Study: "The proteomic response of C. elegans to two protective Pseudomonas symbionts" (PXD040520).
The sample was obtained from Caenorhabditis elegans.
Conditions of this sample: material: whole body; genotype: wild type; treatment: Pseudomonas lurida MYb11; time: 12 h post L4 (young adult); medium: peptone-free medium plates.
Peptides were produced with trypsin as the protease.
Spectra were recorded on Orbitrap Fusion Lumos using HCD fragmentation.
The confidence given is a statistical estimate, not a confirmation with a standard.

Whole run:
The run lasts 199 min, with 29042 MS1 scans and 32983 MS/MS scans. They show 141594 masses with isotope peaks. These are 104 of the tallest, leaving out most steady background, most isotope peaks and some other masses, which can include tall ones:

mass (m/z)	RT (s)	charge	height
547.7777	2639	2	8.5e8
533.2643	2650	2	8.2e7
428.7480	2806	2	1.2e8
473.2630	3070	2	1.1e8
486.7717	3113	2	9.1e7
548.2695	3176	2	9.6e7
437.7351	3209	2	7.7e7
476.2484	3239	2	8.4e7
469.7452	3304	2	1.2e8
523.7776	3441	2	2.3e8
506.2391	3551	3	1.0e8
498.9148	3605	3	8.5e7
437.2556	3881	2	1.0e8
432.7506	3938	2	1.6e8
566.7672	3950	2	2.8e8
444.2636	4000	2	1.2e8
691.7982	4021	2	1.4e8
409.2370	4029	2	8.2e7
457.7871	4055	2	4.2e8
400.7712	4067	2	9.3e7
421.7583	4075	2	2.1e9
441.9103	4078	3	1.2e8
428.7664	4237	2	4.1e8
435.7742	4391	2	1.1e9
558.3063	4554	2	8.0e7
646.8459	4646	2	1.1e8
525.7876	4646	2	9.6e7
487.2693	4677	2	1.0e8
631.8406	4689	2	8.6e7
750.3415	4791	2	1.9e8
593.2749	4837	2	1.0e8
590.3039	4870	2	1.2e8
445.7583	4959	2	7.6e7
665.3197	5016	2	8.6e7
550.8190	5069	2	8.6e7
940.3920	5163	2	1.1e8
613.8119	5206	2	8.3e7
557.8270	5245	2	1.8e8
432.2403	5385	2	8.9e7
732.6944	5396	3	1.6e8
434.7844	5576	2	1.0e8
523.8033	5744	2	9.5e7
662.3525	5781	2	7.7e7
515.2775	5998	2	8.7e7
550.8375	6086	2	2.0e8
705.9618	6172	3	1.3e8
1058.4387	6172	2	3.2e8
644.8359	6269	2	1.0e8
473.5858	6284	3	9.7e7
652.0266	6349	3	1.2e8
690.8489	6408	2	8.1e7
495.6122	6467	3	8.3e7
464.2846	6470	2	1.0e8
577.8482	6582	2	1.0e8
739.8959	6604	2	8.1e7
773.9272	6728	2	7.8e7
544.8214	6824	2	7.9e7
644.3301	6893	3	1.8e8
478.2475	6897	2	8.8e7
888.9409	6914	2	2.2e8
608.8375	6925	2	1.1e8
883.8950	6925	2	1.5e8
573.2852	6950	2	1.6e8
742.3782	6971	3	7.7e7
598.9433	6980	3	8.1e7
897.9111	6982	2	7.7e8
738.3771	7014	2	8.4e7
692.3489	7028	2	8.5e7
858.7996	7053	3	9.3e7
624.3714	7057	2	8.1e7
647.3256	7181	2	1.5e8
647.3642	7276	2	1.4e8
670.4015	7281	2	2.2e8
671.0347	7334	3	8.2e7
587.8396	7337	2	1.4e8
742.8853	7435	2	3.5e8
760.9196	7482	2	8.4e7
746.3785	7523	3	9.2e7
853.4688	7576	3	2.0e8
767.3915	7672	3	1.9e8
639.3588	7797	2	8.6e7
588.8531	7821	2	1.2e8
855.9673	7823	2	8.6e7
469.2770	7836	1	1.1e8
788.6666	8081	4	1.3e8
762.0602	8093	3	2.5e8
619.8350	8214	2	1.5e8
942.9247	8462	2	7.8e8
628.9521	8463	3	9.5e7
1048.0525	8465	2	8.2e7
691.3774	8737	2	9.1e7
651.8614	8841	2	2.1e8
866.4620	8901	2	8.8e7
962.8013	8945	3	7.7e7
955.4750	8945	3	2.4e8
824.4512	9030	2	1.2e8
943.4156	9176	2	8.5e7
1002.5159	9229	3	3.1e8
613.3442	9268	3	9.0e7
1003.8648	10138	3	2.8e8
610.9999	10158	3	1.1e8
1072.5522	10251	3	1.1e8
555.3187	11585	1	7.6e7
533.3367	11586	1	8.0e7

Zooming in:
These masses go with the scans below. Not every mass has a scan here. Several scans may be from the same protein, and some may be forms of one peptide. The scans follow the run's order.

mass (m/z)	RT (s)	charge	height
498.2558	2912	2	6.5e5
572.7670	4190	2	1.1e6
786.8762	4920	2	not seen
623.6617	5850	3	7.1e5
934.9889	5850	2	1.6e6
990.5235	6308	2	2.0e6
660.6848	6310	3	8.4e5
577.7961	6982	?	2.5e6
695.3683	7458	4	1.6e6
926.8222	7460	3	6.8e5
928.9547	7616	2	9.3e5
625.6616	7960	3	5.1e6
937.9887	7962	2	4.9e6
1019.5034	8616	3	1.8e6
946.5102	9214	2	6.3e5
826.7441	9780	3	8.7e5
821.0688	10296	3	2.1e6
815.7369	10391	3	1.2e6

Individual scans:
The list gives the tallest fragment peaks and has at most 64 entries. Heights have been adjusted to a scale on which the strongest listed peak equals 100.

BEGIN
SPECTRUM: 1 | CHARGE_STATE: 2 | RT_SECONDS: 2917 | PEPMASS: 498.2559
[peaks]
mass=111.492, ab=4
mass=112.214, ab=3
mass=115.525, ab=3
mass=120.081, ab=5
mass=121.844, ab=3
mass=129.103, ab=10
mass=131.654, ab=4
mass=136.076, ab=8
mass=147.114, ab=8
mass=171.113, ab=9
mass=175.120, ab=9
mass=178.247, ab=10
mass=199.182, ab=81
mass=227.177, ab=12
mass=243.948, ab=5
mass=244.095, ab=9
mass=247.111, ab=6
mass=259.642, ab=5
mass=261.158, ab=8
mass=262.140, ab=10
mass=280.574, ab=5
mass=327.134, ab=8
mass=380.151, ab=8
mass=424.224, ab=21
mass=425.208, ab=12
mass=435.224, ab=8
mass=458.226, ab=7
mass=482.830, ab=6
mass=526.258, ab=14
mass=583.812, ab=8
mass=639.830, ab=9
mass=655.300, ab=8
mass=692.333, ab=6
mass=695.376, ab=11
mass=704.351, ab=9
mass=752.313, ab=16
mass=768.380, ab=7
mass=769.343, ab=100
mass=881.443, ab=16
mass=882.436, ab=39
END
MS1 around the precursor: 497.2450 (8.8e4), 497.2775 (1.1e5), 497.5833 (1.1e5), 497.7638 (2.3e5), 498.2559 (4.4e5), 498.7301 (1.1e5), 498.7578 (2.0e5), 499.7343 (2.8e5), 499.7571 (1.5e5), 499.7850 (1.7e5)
Sequence: LINETYDK
Posterior probability: 0.99
Source protein: Centromere/kinetochore protein zw10 homolog (czw-1, Q19642)
Matched peaks:
y1-18: 129.103
immonium Y: 136.076
y1: 147.114
a2: 199.182
b2: 227.177
internal NE: 244.095
y2: 262.140
internal TYD: 380.151
y3: 425.208
internal INET: 458.226
y4: 526.258
y5: 655.300
y6-17: 752.313
y6: 769.343
y7: 882.436

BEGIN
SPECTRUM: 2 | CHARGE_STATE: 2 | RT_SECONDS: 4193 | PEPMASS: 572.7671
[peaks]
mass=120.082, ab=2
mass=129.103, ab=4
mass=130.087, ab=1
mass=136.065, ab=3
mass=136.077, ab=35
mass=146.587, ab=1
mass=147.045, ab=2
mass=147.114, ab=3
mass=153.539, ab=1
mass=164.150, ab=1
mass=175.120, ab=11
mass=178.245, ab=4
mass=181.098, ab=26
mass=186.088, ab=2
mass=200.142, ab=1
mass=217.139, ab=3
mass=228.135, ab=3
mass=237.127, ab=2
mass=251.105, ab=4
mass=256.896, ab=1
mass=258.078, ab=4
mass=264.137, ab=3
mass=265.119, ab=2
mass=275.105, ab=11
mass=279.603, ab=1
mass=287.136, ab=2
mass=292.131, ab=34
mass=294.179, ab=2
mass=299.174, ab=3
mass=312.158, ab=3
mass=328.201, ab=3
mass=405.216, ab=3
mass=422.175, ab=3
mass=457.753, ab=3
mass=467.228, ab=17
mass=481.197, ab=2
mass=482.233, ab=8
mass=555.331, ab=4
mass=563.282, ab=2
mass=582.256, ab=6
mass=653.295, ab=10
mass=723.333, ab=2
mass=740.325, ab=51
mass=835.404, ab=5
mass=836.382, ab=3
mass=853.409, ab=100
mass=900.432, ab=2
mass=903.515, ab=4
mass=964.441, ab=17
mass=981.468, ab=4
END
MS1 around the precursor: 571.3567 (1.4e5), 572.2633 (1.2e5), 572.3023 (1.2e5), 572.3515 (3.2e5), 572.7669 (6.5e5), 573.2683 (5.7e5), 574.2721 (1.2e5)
Sequence: YQLSADYER
Posterior probability: 0.99
Source protein: Centromere/kinetochore protein zw10 homolog (czw-1, Q19642)
Matched peaks:
immonium Y: 136.077
y1: 175.120
a2: 264.137
b2-17: 275.105
y2-17: 287.136
b2: 292.131
b3: 405.216
y3: 467.228
y8-18(2+): 482.233
b5: 563.282
y4: 582.256
y5: 653.295
y6: 740.325
y7-18: 835.404
y7-17: 836.382
y7: 853.409
y8-17: 964.441
y8: 981.468

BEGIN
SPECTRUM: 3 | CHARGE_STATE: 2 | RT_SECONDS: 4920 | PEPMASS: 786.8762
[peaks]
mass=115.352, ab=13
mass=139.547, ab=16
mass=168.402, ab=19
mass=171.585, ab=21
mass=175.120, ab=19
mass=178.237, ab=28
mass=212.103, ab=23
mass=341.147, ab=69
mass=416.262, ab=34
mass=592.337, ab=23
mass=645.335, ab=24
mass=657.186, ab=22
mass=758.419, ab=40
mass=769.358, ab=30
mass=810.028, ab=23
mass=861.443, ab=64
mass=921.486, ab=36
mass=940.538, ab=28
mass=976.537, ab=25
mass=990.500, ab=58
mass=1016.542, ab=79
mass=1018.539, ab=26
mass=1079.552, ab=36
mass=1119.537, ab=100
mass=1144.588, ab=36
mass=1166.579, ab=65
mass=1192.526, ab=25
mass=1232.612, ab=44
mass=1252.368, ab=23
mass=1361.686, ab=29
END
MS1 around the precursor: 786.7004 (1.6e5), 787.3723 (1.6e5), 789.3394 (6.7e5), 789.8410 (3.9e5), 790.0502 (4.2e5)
Sequence: PNEIEEGSGLDVASR
Posterior probability: 0.90
Source protein: Major facilitator superfamily (MFS) profile domain-containing protein (spin-4, A0A3B1DV80)
Matched peaks:
y1: 175.120
b2: 212.103
b3: 341.147
y9: 861.443
y10: 990.500
y11: 1119.537
y12: 1232.612

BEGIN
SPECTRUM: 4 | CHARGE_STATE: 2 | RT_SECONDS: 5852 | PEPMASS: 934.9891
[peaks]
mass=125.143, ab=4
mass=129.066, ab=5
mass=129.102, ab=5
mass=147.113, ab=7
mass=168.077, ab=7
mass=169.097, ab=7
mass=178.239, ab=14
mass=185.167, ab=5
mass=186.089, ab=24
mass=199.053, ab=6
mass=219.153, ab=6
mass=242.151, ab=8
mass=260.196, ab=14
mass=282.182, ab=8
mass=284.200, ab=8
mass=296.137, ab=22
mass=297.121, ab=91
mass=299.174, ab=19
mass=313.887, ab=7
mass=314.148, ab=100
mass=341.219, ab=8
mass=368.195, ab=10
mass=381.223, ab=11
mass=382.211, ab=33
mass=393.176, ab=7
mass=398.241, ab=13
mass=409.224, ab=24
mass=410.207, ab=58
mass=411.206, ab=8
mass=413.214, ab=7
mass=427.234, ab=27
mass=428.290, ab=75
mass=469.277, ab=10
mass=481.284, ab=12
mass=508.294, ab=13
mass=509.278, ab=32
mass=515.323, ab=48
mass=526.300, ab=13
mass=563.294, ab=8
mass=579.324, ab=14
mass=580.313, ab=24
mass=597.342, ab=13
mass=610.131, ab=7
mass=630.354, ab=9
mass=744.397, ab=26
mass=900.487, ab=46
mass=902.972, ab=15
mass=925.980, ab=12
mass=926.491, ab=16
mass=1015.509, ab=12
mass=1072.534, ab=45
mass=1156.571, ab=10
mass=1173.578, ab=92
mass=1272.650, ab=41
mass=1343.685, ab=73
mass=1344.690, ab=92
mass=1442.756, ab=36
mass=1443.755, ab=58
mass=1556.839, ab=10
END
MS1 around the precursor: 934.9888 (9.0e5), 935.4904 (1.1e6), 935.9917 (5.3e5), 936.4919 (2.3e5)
Sequence: QGQIVAVTGDGVNDSPALK
Posterior probability: 0.99
Source protein: Sodium/potassium-transporting ATPase subunit alpha (eat-6, P90735)
Matched peaks:
y1-18: 129.102
y1: 147.113
b2-18: 168.077
internal PA: 169.097
b2: 186.089
internal QI: 242.151
y2: 260.196
internal PAL: 282.182
internal IVA: 284.200
b3-18: 296.137
b3-17: 297.121
internal GQI: 299.174
b3: 314.148
internal QIV: 341.219
internal GQIV: 398.241
b4-18: 409.224
b4-17: 410.207
b4: 427.234
y4: 428.290
b5-18: 508.294
b5-17: 509.278
y5: 515.323
b5: 526.300
b6-18: 579.324
b6-17: 580.313
b6: 597.342
y6: 630.354
y7: 744.397
y9: 900.487
p-18(2+): 925.980
p-17(2+): 926.491
y10: 1015.509
y11: 1072.534
y12-17: 1156.571
y12: 1173.578
y13: 1272.650
y14: 1343.685
y14 13C: 1344.690
y15: 1442.756
y15 13C: 1443.755

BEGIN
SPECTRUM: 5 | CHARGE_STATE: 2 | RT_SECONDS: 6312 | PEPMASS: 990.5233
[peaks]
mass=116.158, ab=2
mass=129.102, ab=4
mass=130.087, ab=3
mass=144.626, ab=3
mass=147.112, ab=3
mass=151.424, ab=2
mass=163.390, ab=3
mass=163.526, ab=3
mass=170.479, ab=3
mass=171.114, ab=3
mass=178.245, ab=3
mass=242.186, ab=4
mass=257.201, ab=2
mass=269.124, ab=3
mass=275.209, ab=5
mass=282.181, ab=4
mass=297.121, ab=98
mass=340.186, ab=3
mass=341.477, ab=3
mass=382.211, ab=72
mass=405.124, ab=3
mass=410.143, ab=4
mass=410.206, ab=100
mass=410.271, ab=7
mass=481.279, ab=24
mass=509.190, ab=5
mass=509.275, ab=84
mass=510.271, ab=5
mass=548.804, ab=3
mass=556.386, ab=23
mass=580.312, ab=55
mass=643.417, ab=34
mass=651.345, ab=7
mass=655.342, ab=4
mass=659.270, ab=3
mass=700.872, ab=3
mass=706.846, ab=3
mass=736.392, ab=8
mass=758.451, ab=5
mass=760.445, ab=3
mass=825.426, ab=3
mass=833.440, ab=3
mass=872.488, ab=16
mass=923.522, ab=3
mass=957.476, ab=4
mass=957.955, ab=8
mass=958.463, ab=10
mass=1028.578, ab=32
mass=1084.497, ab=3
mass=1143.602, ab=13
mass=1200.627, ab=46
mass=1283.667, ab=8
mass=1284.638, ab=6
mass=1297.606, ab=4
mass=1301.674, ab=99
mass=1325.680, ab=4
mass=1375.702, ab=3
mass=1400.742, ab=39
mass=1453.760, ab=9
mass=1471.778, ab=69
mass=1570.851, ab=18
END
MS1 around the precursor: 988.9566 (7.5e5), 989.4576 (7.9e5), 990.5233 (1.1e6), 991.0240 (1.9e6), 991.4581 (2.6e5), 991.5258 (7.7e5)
Sequence: (pyro)-QGQIVAVTGDGVNDSPALKK
Posterior probability: 0.99
Source protein: Sodium/potassium-transporting ATPase subunit alpha (eat-6, P90735)
Matched peaks:
y1-18: 129.102
y1-17: 130.087
y1: 147.112
internal VA: 171.114
internal LK: 242.186
y2-18: 257.201
a3: 269.124
y2: 275.209
internal PAL: 282.181
b3: 297.121
a4: 382.211
b4: 410.206
a5: 481.279
b5: 509.275
y5: 556.386
b6: 580.312
y6: 643.417
y13(2+): 651.345
y14(2+): 700.872
y15(2+): 736.392
y7: 758.451
y8: 872.488
y10: 1028.578
y11: 1143.602
y12: 1200.627
y13-18: 1283.667
y13-17: 1284.638
y13: 1301.674
y14: 1400.742
y15-18: 1453.760
y15: 1471.778
y16: 1570.851

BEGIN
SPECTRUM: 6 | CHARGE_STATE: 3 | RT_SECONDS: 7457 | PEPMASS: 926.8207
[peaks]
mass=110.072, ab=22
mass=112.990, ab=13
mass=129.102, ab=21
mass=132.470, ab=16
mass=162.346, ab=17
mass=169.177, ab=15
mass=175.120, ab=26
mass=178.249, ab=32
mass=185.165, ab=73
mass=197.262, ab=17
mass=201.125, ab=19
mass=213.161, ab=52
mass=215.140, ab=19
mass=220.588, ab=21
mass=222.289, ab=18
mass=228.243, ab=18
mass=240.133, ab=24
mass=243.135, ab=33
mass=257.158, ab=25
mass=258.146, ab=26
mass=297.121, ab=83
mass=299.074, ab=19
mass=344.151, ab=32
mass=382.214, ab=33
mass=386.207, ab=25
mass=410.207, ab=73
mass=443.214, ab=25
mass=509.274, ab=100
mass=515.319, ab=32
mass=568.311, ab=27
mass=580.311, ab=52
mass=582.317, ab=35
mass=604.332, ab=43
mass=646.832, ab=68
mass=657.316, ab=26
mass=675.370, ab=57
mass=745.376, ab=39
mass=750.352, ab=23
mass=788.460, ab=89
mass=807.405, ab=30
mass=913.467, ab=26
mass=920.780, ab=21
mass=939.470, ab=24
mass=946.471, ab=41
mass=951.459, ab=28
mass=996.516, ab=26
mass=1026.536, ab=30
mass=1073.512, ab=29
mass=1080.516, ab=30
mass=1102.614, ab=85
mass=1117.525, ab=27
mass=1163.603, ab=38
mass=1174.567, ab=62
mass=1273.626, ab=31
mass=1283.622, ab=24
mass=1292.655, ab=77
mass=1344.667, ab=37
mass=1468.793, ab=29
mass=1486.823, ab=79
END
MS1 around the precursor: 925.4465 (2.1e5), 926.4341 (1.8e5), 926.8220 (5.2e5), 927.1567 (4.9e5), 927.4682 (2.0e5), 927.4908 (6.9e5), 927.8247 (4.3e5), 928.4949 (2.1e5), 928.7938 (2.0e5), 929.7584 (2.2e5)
Sequence: VLDDVDKQLHEPSTVTNVLATVEQK
Posterior probability: 0.99
Source protein: Receptor expression-enhancing protein (yop-1, Q9N4G8)
Matched peaks:
immonium H: 110.072
y1-18: 129.102
a2: 185.165
internal TV: 201.125
b2: 213.161
y4-18(2+): 243.135
y2-17: 258.146
y3-18: 386.207
b4: 443.214
b10(2+): 582.317
y5: 604.332
b11(2+): 646.832
b6: 657.316
y6: 675.370
y7: 788.460
b8: 913.467
b17(2+): 946.471
b9: 1026.536
y10: 1102.614
b10: 1163.603
b11: 1292.655
y14-18: 1468.793
y14: 1486.823

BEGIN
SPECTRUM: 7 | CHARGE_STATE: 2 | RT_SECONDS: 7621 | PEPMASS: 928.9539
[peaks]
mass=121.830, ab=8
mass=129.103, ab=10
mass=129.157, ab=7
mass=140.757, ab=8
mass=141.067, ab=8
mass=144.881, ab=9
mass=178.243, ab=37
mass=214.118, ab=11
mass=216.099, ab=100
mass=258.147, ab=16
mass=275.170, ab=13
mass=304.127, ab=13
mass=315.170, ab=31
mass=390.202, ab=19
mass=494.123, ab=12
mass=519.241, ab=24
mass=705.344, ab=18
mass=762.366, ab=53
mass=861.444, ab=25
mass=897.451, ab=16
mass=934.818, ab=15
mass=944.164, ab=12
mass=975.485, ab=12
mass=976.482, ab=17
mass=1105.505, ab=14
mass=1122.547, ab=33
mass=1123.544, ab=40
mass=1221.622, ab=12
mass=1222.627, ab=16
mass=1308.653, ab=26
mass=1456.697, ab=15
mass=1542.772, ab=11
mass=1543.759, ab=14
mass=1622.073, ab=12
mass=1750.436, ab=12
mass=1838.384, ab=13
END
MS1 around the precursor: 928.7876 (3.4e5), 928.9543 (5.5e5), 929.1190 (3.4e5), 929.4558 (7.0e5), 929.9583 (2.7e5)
Sequence: TNVSFSVFNVGSVEDQK
Posterior probability: 0.99
Source protein: Centromere/kinetochore protein zw10 homolog (czw-1, Q19642)
Matched peaks:
y1-18: 129.103
internal NV: 214.118
b2: 216.099
y2-17: 258.147
y2: 275.170
b3: 315.170
y3: 390.202
y4: 519.241
y6: 705.344
y7: 762.366
y8: 861.444
y9: 975.485
y10-17: 1105.505
y10: 1122.547
y10 13C: 1123.544
y11: 1221.622
y11 13C: 1222.627
y12: 1308.653
y14: 1542.772

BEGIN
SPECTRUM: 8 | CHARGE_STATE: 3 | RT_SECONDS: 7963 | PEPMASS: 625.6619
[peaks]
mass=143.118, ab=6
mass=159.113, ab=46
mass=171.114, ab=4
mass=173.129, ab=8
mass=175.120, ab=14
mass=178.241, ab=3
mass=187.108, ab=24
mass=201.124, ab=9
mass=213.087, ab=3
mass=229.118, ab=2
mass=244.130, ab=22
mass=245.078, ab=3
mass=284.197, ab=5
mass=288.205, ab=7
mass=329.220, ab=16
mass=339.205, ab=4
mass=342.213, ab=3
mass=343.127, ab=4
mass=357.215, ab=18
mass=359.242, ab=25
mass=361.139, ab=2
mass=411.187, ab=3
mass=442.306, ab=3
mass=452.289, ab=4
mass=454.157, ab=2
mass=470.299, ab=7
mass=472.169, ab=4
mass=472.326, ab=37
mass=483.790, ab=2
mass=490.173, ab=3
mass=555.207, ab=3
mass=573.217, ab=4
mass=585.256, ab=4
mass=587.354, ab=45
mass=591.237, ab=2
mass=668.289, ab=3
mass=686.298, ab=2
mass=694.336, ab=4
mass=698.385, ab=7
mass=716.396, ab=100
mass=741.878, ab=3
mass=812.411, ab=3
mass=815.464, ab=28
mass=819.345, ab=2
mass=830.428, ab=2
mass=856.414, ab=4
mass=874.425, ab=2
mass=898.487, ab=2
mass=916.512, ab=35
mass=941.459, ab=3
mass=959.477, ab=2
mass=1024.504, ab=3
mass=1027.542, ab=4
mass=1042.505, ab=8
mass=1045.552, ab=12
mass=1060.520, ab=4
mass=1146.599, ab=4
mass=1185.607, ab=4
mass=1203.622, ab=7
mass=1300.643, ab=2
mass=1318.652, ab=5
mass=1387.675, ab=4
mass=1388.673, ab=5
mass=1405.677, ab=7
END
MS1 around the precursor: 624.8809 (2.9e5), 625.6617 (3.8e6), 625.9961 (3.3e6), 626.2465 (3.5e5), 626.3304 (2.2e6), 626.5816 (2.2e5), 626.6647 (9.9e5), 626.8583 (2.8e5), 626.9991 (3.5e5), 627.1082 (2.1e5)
Sequence: SVGIISDGTETVEDIAIR
Posterior probability: 0.99
Source protein: Sodium/potassium-transporting ATPase subunit alpha (eat-6, P90735)
Matched peaks:
internal GI-28: 143.118
a2: 159.113
internal GI: 171.114
internal IS-28: 173.129
y1: 175.120
b2: 187.108
internal IS: 201.124
internal VE: 229.118
b3: 244.130
internal ED: 245.078
internal GII: 284.197
y2: 288.205
a4: 329.220
b4-18: 339.205
y3-17: 342.213
b4: 357.215
y3: 359.242
internal SDGT: 361.139
a5: 442.306
b5-18: 452.289
b5: 470.299
y4: 472.326
y5: 587.354
y13-18(2+): 694.336
y6-18: 698.385
y6: 716.396
b9-18: 812.411
y7: 815.464
b9: 830.428
y8: 916.512
b10-18: 941.459
b10: 959.477
y9-18: 1027.542
b11-18: 1042.505
y9: 1045.552
b11: 1060.520
y10: 1146.599
y11-18: 1185.607
y11: 1203.622
y12-18: 1300.643
y12: 1318.652
y13-18: 1387.675
y13-18 13C: 1388.673
y13: 1405.677

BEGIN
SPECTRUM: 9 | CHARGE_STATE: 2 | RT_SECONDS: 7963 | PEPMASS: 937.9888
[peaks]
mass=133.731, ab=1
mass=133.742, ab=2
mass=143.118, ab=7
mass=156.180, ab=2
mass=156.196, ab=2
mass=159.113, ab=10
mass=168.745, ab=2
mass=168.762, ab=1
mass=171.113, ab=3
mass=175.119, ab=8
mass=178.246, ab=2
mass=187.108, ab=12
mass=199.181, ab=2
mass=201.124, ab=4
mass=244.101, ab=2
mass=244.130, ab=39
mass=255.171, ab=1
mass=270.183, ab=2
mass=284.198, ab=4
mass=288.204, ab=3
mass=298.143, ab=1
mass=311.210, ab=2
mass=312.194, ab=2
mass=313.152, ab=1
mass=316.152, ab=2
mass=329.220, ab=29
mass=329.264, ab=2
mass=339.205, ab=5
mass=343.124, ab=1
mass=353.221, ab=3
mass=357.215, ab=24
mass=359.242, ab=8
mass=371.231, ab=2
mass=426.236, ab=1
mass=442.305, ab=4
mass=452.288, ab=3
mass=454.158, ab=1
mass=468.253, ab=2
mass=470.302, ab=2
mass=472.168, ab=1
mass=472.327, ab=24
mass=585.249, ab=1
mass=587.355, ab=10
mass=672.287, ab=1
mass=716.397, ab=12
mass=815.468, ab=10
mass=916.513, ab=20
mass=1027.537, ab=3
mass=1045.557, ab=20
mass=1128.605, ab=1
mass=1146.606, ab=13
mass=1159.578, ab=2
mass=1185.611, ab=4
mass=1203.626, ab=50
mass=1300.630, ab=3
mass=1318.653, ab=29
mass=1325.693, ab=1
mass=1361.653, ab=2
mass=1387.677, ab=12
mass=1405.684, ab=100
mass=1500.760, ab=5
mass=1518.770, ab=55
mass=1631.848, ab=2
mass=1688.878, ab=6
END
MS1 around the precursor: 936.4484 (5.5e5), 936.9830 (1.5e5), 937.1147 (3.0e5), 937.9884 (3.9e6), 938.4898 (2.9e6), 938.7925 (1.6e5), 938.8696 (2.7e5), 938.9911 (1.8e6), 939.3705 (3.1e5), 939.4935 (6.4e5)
The same neutral mass as scan 8, at another charge and at about the same time. Recurring here: that scan's y6, y7, y8, y9, y10, y11, y12 and y13.
Sequence: SVGIISDGTETVEDIAIR
Posterior probability: 0.99
Source protein: Sodium/potassium-transporting ATPase subunit alpha (eat-6, P90735)
Matched peaks:
internal GI-28: 143.118
a2: 159.113
internal GI: 171.113
y1: 175.119
b2: 187.108
internal IS: 201.124
b3: 244.130
internal VGI: 270.183
internal GII: 284.198
y2: 288.204
internal ISD-18: 298.143
internal ISD: 316.152
a4: 329.220
b4-18: 339.205
b4: 357.215
y3: 359.242
internal GIIS: 371.231
a5: 442.305
b5-18: 452.288
b5: 470.302
y4: 472.327
y5: 587.355
y6: 716.397
y7: 815.468
y8: 916.513
y9-18: 1027.537
y9: 1045.557
y10: 1146.606
y11-18: 1185.611
y11: 1203.626
y12: 1318.653
y13-18: 1387.677
y13: 1405.684
y14-18: 1500.760
y14: 1518.770
y15: 1631.848
y16: 1688.878

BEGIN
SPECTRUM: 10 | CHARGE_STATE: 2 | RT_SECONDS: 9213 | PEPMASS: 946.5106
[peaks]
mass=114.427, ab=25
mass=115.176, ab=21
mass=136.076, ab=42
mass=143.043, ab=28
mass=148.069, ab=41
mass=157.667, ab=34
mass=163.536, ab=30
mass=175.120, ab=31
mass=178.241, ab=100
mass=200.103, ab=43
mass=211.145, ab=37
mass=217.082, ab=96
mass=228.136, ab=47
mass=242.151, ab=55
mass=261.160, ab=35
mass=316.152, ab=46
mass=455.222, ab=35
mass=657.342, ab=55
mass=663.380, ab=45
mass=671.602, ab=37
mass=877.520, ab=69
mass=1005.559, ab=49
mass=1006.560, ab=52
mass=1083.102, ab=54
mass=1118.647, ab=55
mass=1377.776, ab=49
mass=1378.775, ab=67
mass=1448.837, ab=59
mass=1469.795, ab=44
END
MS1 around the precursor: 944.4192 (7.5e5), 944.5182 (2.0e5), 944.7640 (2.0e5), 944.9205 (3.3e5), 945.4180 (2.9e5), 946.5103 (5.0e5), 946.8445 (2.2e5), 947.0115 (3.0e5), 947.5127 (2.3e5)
Sequence: SEVQASTALQTIQQFLK
Posterior probability: 0.99
Source protein: EGF-like domain-containing protein (kola-5, Q9XUF9)
Matched peaks:
b2: 217.082
b3: 316.152
y5: 663.380
y7: 877.520
y8: 1005.559
y8 13C: 1006.560
y9: 1118.647
y12: 1377.776
y12 13C: 1378.775
y13: 1448.837

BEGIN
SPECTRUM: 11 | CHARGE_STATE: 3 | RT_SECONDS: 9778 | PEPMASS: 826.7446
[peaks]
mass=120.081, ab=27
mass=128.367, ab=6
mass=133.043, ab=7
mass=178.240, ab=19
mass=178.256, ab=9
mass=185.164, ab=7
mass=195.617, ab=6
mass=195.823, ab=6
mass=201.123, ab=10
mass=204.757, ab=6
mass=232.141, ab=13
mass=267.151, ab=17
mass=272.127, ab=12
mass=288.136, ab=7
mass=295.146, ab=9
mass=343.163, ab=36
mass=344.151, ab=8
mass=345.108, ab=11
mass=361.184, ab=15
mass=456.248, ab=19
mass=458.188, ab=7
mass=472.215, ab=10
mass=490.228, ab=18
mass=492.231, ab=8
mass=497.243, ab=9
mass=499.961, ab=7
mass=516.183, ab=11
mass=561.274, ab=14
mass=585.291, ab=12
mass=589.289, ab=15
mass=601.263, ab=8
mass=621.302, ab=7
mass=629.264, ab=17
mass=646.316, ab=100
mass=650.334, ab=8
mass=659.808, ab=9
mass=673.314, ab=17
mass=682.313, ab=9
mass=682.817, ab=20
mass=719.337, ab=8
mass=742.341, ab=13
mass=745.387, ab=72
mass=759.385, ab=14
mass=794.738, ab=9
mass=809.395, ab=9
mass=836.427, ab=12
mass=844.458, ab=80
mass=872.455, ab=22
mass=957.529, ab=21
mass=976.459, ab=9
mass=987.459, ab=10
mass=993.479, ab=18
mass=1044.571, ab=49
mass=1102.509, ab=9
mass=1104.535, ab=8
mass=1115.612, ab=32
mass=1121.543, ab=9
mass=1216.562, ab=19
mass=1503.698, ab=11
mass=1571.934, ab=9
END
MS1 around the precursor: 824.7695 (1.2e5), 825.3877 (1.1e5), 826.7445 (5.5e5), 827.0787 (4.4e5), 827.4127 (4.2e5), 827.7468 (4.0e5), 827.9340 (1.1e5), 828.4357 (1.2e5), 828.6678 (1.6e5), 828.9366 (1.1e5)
Sequence: QAADM(ox)ILLDDNFASIVVGVEEGR
Posterior probability: 0.99
Source protein: Sodium/potassium-transporting ATPase subunit alpha (eat-6, P90735)
Matched peaks:
immonium F: 120.081
internal SI: 201.123
y2: 232.141
y5(2+): 295.146
y3-17: 344.151
internal DDN: 345.108
y3: 361.184
internal LDDN: 458.188
y4-18: 472.215
y4: 490.228
b5-17: 516.183
y5: 589.289
b6-17: 629.264
y6: 646.316
b7-17: 742.341
y7: 745.387
b7: 759.385
y8: 844.458
b8: 872.455
y9: 957.529
y10: 1044.571
b10: 1102.509
y20(2+): 1104.535
y11: 1115.612
b11: 1216.562
b14-18: 1503.698

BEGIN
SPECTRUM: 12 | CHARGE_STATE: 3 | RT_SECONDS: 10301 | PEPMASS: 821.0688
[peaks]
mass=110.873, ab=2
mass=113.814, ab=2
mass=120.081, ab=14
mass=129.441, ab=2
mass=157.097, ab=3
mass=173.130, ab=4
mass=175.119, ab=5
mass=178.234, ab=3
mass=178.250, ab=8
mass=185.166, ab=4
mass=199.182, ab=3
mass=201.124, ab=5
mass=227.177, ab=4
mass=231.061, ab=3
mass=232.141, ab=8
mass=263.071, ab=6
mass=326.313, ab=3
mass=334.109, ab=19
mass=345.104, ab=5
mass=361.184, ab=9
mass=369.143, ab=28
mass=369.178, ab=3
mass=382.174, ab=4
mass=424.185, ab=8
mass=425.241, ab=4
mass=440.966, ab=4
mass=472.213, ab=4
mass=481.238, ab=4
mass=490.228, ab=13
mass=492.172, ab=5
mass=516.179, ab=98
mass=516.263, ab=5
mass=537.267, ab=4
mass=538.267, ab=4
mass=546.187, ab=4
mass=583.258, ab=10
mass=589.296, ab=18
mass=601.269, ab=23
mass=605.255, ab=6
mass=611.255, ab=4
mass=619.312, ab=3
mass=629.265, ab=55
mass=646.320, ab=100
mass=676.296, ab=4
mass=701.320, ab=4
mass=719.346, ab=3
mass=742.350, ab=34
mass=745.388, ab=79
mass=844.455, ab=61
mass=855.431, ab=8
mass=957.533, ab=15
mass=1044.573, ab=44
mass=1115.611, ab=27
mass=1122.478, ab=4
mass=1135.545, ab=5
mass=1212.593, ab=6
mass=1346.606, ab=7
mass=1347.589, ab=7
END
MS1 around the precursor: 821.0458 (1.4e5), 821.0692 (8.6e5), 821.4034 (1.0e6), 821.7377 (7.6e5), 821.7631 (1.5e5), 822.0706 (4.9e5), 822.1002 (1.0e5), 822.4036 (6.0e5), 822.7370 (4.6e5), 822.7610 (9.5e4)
Against scan 11, this peptide measures about 17.03 Da lighter. Shared peaks include that scan's y4, y5, y6, y7, y8, y9, y10 and y11. Moved by the same mass: scan 11's b7 to 742.350, b8 to 855.431.
Sequence: (pyro)-QAADM(ox)ILLDDNFASIVVGVEEGR
Posterior probability: 0.99
Source protein: Sodium/potassium-transporting ATPase subunit alpha (eat-6, P90735)
Matched peaks:
immonium F: 120.081
internal VG: 157.097
internal SI-28: 173.130
y1: 175.119
internal IL-28: 199.182
internal SI: 201.124
internal IL: 227.177
internal DD: 231.061
y2: 232.141
internal DM(ox): 263.071
internal ADM(ox): 334.109
internal DDN: 345.104
y3: 361.184
b4: 369.143
y4-18: 472.213
y4: 490.228
internal DDNF: 492.172
b5: 516.179
y5: 589.296
a6: 601.269
b6-18: 611.255
b6: 629.265
y6: 646.320
b7: 742.350
y7: 745.388
y8: 844.455
b8: 855.431
y9: 957.533
y10: 1044.573
y11: 1115.611
b12: 1346.606

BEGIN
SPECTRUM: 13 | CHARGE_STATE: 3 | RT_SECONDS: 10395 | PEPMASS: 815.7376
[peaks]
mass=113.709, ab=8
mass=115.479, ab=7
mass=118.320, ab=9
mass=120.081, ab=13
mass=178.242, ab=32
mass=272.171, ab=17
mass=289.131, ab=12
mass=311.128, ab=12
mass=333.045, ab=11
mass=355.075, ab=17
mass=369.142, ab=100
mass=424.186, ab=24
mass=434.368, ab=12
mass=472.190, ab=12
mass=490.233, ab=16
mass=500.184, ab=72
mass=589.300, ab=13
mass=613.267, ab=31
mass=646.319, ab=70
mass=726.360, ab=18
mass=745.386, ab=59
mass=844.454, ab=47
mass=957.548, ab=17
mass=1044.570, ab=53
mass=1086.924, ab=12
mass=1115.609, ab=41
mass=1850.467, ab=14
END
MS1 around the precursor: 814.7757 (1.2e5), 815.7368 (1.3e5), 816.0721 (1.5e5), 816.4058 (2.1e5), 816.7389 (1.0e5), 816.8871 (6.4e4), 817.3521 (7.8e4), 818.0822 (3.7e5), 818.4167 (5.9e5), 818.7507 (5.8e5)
Relative to scan 12, this peptide measures about 15.99 Da lighter. Recurring here: that scan's y4, y5, y6, y7, y8, y9, y10 and y11. Shifted by that mass: that scan's b5 to 500.184, b6 to 613.267, b7 to 726.360.
Sequence: (pyro)-QAADMILLDDNFASIVVGVEEGR
Posterior probability: 0.99
Source protein: Sodium/potassium-transporting ATPase subunit alpha (eat-6, P90735)
Matched peaks:
immonium F: 120.081
b4: 369.142
a5: 472.190
y4: 490.233
b5: 500.184
y5: 589.300
b6: 613.267
y6: 646.319
b7: 726.360
y7: 745.386
y8: 844.454
y9: 957.548
y10: 1044.570
y11: 1115.609

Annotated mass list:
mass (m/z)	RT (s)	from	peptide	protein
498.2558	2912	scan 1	LINETYDK	czw-1
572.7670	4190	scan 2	YQLSADYER	czw-1
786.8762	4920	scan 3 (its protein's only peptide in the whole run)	PNEIEEGSGLDVASR	spin-4 (rests on one peptide)
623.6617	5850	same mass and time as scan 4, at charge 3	QGQIVAVTGDGVNDSPALK	eat-6
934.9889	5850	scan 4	QGQIVAVTGDGVNDSPALK	eat-6
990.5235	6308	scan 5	(pyro)-QGQIVAVTGDGVNDSPALKK	eat-6
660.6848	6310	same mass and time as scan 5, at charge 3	(pyro)-QGQIVAVTGDGVNDSPALKK	eat-6
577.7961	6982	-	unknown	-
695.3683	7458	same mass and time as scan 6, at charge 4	VLDDVDKQLHEPSTVTNVLATVEQK	yop-1
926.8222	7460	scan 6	VLDDVDKQLHEPSTVTNVLATVEQK	yop-1
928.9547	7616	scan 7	TNVSFSVFNVGSVEDQK	czw-1
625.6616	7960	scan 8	SVGIISDGTETVEDIAIR	eat-6
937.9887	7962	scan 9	SVGIISDGTETVEDIAIR	eat-6
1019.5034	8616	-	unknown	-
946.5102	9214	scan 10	SEVQASTALQTIQQFLK	kola-5
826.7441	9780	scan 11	QAADM(ox)ILLDDNFASIVVGVEEGR	eat-6
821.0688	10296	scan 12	(pyro)-QAADM(ox)ILLDDNFASIVVGVEEGR	eat-6
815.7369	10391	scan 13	(pyro)-QAADMILLDDNFASIVVGVEEGR	eat-6

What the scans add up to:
- Scans 1, 2 and 7: 3 peptides of Centromere/kinetochore protein zw10 homolog (czw-1, Q19642). These scans cover residues 167-175, 191-207 and 399-406 of its 778 residues.
- Scans 4, 5, 8, 9, 11, 12 and 13: 4 peptides of Sodium/potassium-transporting ATPase subunit alpha (eat-6, P90735). These scans cover residues 603-620, 681-700 and 717-739 of its 996 residues.